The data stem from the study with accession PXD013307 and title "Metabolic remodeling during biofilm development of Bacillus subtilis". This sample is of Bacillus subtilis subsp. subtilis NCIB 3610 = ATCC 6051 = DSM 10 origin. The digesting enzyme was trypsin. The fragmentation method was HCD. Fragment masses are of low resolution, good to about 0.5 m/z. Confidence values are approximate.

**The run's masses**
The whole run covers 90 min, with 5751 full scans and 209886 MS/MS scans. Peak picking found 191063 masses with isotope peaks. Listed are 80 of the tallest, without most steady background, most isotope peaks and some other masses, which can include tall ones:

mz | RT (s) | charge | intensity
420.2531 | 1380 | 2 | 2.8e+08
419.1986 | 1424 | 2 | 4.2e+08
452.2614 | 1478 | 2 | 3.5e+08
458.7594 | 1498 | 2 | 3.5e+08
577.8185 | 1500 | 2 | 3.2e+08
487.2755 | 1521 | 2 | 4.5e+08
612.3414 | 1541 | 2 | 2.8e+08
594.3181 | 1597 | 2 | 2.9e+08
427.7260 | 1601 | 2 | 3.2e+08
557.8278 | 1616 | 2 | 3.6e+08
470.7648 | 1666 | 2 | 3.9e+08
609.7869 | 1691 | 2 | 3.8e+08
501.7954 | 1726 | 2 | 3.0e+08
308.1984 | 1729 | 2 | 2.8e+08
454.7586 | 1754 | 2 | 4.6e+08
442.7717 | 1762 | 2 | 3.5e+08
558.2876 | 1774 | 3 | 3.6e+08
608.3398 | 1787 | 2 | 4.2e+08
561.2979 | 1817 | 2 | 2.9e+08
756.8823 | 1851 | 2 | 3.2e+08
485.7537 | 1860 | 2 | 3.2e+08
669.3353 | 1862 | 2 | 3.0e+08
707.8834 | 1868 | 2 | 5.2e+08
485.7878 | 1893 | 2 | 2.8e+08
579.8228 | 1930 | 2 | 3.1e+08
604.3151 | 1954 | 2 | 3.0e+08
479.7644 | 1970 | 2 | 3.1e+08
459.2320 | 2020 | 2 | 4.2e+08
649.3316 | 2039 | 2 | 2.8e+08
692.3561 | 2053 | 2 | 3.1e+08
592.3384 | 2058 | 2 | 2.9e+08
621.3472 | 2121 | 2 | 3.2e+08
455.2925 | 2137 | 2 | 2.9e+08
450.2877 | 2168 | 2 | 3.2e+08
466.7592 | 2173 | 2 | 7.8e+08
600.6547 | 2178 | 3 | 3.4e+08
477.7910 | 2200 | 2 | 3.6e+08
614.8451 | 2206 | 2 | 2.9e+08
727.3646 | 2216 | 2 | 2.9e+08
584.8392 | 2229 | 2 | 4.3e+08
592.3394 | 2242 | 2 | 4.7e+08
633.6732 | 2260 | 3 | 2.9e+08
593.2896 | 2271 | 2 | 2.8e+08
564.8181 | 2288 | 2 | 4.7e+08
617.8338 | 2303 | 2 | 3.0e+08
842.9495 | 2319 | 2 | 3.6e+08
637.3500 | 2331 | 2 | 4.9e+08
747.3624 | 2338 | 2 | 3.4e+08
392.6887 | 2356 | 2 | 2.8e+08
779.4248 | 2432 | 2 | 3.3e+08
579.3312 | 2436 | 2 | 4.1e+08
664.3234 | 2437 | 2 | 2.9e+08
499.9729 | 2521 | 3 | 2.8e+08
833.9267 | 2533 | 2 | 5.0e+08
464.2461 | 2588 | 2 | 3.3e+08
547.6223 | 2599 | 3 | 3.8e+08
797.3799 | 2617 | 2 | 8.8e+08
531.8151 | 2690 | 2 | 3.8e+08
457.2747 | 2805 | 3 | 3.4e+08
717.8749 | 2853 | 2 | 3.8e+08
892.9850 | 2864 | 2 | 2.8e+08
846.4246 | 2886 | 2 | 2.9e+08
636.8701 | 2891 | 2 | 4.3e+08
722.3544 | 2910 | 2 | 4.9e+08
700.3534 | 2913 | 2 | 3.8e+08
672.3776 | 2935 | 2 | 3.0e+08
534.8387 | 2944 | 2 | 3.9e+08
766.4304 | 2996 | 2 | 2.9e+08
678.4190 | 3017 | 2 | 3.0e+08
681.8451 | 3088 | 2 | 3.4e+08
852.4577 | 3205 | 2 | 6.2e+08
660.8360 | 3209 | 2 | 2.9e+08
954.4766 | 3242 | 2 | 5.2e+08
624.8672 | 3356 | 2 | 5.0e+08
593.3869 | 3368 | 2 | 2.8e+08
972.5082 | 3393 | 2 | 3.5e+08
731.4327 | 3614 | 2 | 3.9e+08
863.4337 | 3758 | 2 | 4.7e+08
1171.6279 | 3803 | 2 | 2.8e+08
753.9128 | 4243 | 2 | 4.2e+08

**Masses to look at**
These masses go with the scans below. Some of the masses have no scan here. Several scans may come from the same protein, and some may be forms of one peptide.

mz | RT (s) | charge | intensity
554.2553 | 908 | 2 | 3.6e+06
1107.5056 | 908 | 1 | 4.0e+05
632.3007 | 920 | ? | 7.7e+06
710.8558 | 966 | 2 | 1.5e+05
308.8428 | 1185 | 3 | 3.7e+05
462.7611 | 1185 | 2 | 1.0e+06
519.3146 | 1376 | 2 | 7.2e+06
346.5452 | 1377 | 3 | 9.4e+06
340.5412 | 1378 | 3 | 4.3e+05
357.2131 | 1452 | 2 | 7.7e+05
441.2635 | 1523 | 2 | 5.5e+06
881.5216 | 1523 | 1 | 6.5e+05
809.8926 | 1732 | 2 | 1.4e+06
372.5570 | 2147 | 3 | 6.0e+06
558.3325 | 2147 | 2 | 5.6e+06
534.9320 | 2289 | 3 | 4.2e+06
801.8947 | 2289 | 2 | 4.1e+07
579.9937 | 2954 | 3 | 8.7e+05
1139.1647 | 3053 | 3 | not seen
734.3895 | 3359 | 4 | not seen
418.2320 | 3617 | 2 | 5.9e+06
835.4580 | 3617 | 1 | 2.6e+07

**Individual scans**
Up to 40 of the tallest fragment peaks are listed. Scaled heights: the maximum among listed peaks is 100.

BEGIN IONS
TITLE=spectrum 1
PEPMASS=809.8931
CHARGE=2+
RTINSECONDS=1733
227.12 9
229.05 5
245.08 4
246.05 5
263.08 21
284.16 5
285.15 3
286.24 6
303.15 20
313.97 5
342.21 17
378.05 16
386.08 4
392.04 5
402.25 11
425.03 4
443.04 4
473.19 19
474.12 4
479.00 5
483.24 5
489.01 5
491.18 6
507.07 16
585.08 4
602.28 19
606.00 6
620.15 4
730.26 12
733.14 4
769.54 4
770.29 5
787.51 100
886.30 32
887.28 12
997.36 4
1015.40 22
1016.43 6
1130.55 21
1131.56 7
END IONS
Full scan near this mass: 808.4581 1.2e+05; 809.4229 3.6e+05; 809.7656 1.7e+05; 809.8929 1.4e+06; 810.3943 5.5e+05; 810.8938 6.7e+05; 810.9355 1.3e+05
Annotation:
227.12: b2
286.24: y2-NH3
303.15: y2
342.21: b3
402.25: y3
473.19: y4
474.12: y4 isotope
489.01: b4
602.28: y5
730.26: y6
733.14: b6
769.54: y7-H2O
770.29: y7-NH3
787.51: y7
886.30: y8
887.28: y8 isotope
997.36: y9-H2O
1015.40: y9
1016.43: y9 isotope
1130.55: y10
1131.56: y10 isotope
Ranking:
1. LIDM[+15.9949]DEVGQEAVQR [99%]

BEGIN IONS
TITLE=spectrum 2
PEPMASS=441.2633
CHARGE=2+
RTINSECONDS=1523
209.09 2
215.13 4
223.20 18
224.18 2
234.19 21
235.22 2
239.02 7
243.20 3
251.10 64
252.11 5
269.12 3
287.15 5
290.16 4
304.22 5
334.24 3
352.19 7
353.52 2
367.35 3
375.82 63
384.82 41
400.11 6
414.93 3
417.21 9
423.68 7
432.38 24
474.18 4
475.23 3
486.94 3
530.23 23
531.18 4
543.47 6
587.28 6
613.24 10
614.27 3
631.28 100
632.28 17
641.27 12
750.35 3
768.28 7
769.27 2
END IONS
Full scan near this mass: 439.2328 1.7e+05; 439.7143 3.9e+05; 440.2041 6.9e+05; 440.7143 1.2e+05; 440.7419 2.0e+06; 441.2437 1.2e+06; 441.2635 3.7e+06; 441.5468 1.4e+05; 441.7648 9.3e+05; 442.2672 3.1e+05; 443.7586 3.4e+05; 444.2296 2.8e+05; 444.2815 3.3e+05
Annotation:
223.20: a2
251.10: b2
287.15: y2-NH3
304.22: y2
334.24: b3-H2O
352.19: b3
375.82: y6-H2O++
384.82: y6++
400.11: y3-NH3
417.21: y3
432.38: parent-H2O++
530.23: y4
531.18: y4 isotope
613.24: y5-H2O
631.28: y5
632.28: y5 isotope
750.35: y6-H2O
Ranking:
1. LHTILER [98%]

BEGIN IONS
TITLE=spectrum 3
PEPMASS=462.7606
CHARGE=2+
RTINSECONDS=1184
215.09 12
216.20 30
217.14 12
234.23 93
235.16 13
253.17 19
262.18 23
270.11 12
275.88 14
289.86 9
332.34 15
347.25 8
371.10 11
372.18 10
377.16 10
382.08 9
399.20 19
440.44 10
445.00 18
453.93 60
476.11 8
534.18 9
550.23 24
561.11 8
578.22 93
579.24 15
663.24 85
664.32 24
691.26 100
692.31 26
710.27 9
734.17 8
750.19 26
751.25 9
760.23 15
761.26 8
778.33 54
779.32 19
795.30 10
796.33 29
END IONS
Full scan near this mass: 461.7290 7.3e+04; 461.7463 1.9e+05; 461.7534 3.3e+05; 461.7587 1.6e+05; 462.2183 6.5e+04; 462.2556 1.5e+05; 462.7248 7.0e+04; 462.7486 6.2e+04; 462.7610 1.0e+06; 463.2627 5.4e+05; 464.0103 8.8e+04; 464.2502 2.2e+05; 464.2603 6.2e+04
Annotation:
216.20: y4-H2O++ or y2-H2O
234.23: y2
453.93: parent-H2O++
476.11: b4
691.26: b6
692.31: b6 isotope
778.33: b7
779.32: b7 isotope
Ranking:
1. FSKLSQSK [95%]

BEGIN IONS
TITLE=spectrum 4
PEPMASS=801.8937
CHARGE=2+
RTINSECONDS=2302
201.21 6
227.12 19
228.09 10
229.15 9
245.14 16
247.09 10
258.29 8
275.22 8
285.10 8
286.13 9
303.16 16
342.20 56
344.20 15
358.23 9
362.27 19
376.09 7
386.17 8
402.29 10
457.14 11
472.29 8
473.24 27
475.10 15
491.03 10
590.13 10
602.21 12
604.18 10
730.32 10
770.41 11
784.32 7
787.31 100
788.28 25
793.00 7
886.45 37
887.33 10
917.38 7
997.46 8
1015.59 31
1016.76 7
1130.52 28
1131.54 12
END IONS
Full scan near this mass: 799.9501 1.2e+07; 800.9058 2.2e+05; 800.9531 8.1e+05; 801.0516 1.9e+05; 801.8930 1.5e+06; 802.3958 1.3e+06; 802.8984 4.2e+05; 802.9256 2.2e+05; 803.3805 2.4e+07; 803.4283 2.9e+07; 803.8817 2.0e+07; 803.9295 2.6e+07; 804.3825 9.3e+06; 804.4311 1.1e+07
Against scan 1, this peptide measures about 16.00 Da lighter. Shared peaks include that scan's b3, y2, y3, y5, y6, y7, y8 and y9.
Annotation:
227.12: b2
285.10: y2-H2O
286.13: y2-NH3
303.16: y2
342.20: b3
402.29: y3
473.24: b4 or y4
602.21: y5
730.32: y6
770.41: y7-NH3
787.31: y7
788.28: y7 isotope
793.00: parent-H2O++
886.45: y8
887.33: y8 isotope
997.46: y9-H2O
1015.59: y9
1016.76: y9 isotope
1130.52: y10 or b10
Ranking:
1. LIDMDEVGQEAVQR [99%]

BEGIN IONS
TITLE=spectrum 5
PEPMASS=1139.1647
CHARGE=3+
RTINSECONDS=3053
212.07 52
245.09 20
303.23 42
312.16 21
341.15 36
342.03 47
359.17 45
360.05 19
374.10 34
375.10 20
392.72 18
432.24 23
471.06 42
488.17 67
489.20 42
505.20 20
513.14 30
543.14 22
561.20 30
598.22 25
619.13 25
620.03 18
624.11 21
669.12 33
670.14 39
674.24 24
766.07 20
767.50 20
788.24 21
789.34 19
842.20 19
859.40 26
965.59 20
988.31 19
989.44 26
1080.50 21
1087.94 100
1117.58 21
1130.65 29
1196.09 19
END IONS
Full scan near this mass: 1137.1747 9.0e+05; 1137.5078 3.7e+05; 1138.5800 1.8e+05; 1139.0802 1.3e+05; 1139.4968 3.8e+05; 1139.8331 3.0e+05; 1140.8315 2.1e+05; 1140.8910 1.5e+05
Annotation:
212.07: b2
303.23: y2
341.15: b3-H2O
359.17: b3
432.24: y3
488.17: b4
543.14: y4-H2O
561.20: y4
619.13: b5
674.24: y5
788.24: y6
859.40: y7
988.31: y8
1087.94: y19++
1117.58: y9
Ranking:
1. NPFEMFFGGSQPNGEDEAESQEEANIEEKR [90%]

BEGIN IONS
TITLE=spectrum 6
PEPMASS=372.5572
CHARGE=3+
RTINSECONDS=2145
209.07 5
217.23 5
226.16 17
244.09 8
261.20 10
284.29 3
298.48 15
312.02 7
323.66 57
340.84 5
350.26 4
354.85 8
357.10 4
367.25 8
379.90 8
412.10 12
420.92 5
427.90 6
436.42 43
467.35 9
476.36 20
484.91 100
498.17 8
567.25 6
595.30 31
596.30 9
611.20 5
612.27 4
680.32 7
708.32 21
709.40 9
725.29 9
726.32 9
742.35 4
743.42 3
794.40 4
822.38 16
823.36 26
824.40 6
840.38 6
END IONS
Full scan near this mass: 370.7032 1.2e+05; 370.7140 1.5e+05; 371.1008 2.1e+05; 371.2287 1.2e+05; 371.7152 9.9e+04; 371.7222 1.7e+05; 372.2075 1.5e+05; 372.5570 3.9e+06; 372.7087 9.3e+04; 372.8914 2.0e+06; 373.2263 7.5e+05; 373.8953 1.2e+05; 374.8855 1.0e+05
Annotation:
217.23: a2
261.20: y2
298.48: b5-H2O++
323.66: y8+++
379.90: y6++
436.42: y7++
484.91: y8++
595.30: b5-H2O
596.30: b5-H2O isotope
742.35: b6
Ranking:
1. FPIRVELNK [99%]

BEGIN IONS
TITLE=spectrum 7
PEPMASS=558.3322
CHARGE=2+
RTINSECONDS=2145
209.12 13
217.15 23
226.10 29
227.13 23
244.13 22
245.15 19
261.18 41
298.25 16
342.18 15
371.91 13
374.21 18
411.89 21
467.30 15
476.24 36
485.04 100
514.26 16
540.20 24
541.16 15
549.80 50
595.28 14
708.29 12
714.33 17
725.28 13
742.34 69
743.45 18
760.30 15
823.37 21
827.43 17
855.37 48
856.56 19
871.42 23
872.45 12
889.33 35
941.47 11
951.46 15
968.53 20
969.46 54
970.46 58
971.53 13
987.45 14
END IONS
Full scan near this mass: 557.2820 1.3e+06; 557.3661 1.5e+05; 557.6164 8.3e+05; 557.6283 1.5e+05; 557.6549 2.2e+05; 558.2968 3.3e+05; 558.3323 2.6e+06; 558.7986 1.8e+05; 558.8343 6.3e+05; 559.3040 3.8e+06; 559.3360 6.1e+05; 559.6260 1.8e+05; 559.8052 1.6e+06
Annotation:
217.15: a2
261.18: y2
374.21: y3
485.04: y8++ or b8++
514.26: b4
595.28: b5-H2O
714.33: a6
725.28: b6-NH3
742.34: b6
743.45: b6 isotope
827.43: a7
855.37: b7
856.56: b7 isotope
871.42: y7
872.45: y7 isotope
941.47: a8
951.46: b8-H2O or y8-NH3
968.53: y8
969.46: b8
Ranking:
1. FPIRVELNK [99%]

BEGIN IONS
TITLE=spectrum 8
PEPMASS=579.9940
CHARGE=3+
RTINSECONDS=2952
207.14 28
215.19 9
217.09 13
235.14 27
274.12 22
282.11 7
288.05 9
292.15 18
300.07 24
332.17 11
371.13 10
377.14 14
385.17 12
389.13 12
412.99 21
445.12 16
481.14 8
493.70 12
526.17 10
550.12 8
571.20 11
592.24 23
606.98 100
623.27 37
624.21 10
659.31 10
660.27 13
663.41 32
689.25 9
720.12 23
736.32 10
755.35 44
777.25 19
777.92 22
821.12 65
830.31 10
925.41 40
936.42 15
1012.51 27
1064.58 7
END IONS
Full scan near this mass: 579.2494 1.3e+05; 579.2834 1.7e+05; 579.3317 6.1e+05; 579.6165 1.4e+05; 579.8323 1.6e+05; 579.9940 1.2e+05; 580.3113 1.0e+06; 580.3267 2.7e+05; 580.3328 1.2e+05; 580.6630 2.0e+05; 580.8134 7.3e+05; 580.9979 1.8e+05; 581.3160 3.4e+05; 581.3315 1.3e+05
Annotation:
282.11: b3-H2O
288.05: y2
292.15: y7+++
300.07: b3
377.14: b7++
385.17: y3
412.99: b4
493.70: y8++
526.17: b5
550.12: y9-NH3++
606.98: y10++
623.27: b6
624.21: b6 isotope
663.41: y11++
720.12: y12++
777.92: y13++
821.12: y14++
Ranking:
1. PSDLIPELQGRFPIR [99%]

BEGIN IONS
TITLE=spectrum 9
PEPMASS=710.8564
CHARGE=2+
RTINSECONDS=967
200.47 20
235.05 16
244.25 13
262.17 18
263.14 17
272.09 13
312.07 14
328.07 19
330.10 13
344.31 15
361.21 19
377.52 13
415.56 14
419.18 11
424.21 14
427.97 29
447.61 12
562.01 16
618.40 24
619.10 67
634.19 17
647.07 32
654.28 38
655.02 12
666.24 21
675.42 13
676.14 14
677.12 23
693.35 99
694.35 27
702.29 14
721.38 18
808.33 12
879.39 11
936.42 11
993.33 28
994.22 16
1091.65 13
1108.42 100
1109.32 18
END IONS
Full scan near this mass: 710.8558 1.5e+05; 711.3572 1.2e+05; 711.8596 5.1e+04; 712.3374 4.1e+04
Annotation:
262.17: y2
361.21: y3
427.97: b4
619.10: y13++
634.19: y6
654.28: y14++
721.38: y7
808.33: y8
879.39: y9
936.42: y10
993.33: y11
994.22: y11 isotope
1108.42: y12
1109.32: y12 isotope
Ranking:
1. IAKN[+0.9840]GGASSSADVSR [98%]

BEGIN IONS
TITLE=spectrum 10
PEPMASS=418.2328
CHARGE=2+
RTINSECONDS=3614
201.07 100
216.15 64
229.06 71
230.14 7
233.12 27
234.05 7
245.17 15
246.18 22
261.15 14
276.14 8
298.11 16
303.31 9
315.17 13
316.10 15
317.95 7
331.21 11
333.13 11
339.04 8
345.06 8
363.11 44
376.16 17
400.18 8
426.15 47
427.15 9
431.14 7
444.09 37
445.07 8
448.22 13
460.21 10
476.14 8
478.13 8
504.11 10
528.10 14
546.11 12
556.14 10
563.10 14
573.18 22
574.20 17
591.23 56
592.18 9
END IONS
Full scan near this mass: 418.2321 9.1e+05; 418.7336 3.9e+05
Annotation:
201.07: a2
229.06: b2
245.17: y2
298.11: b3-H2O
316.10: b3
426.15: b4-H2O
444.09: b4
445.07: b4 isotope
573.18: b5-H2O
591.23: b5
592.18: b5 isotope
Ranking:
1. DLSQFIL [85%]

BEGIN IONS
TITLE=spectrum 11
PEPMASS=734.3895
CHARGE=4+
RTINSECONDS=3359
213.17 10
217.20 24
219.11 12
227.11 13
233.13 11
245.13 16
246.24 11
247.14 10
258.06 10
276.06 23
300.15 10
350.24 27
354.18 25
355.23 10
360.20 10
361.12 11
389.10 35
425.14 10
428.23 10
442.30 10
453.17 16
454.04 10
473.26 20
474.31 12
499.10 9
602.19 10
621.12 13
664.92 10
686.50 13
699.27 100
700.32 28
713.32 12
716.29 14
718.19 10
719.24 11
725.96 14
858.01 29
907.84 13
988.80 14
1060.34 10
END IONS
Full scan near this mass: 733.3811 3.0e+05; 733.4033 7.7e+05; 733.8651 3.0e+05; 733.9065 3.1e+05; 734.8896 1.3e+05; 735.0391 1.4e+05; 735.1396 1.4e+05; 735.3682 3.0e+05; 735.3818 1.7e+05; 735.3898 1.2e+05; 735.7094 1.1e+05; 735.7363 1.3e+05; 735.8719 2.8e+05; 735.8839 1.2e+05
Annotation:
217.20: b2
227.11: b4++
350.24: y6++
354.18: b3
360.20: y3
425.14: a4
453.17: b4
473.26: y4
602.19: y5
699.27: y6
700.32: y6 isotope
713.32: b6
Ranking:
1. TDHVLFIAAGAFHMAKPSDLIPELQGR [90%]

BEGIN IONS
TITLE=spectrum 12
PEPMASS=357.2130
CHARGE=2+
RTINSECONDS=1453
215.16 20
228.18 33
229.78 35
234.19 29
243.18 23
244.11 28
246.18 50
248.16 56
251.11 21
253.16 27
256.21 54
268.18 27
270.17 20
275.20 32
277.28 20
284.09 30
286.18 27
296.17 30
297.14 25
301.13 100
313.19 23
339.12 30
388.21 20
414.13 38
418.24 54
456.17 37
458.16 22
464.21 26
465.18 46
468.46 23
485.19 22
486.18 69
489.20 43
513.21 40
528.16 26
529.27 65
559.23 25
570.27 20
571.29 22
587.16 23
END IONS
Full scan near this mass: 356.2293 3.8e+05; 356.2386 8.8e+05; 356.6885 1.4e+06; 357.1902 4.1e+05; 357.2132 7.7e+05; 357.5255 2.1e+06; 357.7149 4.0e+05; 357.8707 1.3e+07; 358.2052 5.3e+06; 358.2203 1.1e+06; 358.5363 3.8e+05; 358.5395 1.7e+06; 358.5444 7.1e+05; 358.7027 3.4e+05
Annotation: no assignments
Ranking: no peptide assigned

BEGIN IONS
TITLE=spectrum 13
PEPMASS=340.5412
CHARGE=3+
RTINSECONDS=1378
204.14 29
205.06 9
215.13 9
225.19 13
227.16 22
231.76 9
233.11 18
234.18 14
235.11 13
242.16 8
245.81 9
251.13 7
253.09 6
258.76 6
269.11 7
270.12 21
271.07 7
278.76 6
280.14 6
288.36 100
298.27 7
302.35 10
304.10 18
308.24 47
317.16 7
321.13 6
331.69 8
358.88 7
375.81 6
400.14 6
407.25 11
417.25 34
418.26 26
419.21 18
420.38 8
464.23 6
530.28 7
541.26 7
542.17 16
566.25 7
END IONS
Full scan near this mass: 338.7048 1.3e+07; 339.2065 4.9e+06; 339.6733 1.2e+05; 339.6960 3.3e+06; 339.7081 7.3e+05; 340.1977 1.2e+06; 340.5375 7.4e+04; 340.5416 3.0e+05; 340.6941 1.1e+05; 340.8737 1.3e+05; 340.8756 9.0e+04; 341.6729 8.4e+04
Relative to scan 2, this peptide measures about 138.09 Da heavier. Recurring here: scan 2's y2, y3 and y4.
Annotation:
204.14: b3++
242.16: a2
245.81: b4++
270.12: b2
302.35: b5++
304.10: y2
358.88: b6++
375.81: y6++
407.25: b3
417.25: y3
530.28: y4
Ranking:
1. RLHT[-18.0106]ILER [90%]

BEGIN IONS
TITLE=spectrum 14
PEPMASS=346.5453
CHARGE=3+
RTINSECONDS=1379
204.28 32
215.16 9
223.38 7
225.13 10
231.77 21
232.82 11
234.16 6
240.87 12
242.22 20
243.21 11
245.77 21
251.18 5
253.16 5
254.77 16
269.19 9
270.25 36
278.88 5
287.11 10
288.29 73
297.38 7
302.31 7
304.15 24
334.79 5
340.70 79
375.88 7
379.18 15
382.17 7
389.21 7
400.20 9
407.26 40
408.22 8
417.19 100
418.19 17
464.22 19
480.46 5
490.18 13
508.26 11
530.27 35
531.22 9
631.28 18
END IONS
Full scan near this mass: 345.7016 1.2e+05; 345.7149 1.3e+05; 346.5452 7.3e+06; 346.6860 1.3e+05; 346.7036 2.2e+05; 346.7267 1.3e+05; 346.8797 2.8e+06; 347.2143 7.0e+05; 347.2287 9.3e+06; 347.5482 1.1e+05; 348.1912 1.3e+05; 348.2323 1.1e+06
Compared with scan 13, this peptide measures about 18.01 Da heavier. Shared peaks include scan 13's b2, b3, b3++, y2, y3 and y4. Moved by the same mass, divided by the ion's charge: that scan's b4++ to 254.77.
Annotation:
204.28: b3++
242.22: a2
245.77: b4-H2O++ or b6+++
253.16: b2-NH3
254.77: b4++
270.25: b2
287.11: y2-NH3
302.31: b5-H2O++
304.15: y2
340.70: parent-H2O+++
379.18: a3
389.21: b3-H2O
400.20: y3-NH3
407.26: b3
408.22: b3 isotope
417.19: y3
418.19: y3 isotope
508.26: b4
530.27: y4
531.22: y4 isotope
631.28: y5
Ranking:
1. RLHTILER [99%]

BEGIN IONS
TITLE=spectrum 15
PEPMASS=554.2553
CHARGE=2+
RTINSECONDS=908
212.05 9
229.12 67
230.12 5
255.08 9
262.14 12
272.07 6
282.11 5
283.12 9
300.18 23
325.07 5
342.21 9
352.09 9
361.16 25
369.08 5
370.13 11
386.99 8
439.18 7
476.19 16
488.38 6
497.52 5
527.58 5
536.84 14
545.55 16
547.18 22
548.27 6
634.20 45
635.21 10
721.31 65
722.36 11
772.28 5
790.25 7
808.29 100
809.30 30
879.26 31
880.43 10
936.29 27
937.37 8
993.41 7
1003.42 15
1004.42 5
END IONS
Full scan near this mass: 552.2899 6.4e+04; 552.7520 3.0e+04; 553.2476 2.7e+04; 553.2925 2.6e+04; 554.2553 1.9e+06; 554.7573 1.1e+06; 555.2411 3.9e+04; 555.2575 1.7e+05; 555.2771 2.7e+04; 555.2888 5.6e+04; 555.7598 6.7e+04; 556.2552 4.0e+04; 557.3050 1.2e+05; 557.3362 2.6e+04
Compared with scan 9, this peptide measures about 313.20 Da lighter. The peaks in common include that scan's y2, y3, y6, y7, y8, y9, y10 and y11. Shifted by that mass, divided by the ion's charge: scan 9's y14++ to 497.52 (y11++ here).
Annotation:
212.05: b3-NH3
229.12: b3
262.14: y2
272.07: a4
282.11: b4-H2O
283.12: b4-NH3
300.18: b4
352.09: y7-H2O++
361.16: y3
369.08: b5-H2O
370.13: b5-NH3
386.99: b5
476.19: y4
488.38: y11-H2O++
497.52: y11++
547.18: y5
548.27: y5 isotope
634.20: y6
635.21: y6 isotope
721.31: y7
722.36: y7 isotope
790.25: y8-H2O
808.29: y8
809.30: y8 isotope
879.26: y9
880.43: y9 isotope
936.29: y10
937.37: y10 isotope
993.41: y11
Ranking:
1. NGGASSSADVSR [99%]

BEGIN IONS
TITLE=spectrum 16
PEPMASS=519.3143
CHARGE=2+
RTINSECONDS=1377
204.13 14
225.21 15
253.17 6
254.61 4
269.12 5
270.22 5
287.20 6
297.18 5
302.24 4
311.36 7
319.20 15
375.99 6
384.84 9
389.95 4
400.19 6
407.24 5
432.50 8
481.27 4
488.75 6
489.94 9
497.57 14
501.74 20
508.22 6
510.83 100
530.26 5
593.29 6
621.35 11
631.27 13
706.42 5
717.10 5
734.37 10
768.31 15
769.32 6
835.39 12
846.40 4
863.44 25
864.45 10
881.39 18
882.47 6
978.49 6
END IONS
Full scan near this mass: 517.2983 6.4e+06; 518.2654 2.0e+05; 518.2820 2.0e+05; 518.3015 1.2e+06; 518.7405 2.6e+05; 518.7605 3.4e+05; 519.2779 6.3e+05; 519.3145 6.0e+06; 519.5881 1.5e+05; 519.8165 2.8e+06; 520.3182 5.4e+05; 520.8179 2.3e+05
The same neutral mass as scan 14, in a different charge state and at about the same time. Shared peaks include scan 14's b3, b4, b4++, y4 and y5.
Annotation:
253.17: b2-NH3
254.61: b4++
384.84: y6++
400.19: y3-NH3
407.24: b3
508.22: b4
530.26: y4
593.29: a5
621.35: b5
631.27: y5
706.42: a6
734.37: b6
768.31: y6
769.32: y6 isotope
835.39: a7
846.40: b7-NH3
863.44: b7
881.39: y7
882.47: y7 isotope
Ranking:
1. RLHTILER [99%]

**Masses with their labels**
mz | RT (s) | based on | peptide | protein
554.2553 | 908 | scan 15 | NGGASSSADVSR | clpY
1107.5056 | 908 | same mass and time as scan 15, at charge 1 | NGGASSSADVSR | clpY
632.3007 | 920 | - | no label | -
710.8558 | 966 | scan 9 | IAKN[+0.9840]GGASSSADVSR | clpY
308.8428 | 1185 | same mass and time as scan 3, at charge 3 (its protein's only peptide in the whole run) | FSKLSQSK | Amino acid adenylation domain-containing protein (A0A8I2BBH8) (rests on one peptide)
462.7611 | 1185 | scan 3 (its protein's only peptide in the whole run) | FSKLSQSK | Amino acid adenylation domain-containing protein (A0A8I2BBH8) (rests on one peptide)
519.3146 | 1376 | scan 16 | RLHTILER | clpY
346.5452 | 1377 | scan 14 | RLHTILER | clpY
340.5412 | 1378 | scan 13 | RLHT[-18.0106]ILER | clpY
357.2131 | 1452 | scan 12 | no label | -
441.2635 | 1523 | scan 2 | LHTILER | clpY
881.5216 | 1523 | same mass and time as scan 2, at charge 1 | LHTILER | clpY
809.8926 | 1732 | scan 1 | LIDM[+15.9949]DEVGQEAVQR | clpY
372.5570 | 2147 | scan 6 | FPIRVELNK | clpY
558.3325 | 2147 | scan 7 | FPIRVELNK | clpY
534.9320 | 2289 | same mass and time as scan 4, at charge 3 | LIDMDEVGQEAVQR | clpY
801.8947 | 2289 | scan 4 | LIDMDEVGQEAVQR | clpY
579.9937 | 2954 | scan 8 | PSDLIPELQGRFPIR | clpY
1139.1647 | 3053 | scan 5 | NPFEMFFGGSQPNGEDEAESQEEANIEEKR | clpY
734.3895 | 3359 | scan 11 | TDHVLFIAAGAFHMAKPSDLIPELQGR | clpY
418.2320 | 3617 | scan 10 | DLSQFIL | clpY
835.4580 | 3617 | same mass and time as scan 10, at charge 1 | DLSQFIL | clpY

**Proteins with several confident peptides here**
- Scans 1, 2, 4, 5, 6, 7, 8, 9, 10, 11, 13, 14, 15 and 16: 10 peptides of ATP-dependent protease ATPase subunit ClpY (clpY, P39778). These scans cover residues 149-178, 256-269, 284-298, 323-358, 418-425 and 461-467 of its 467 residues.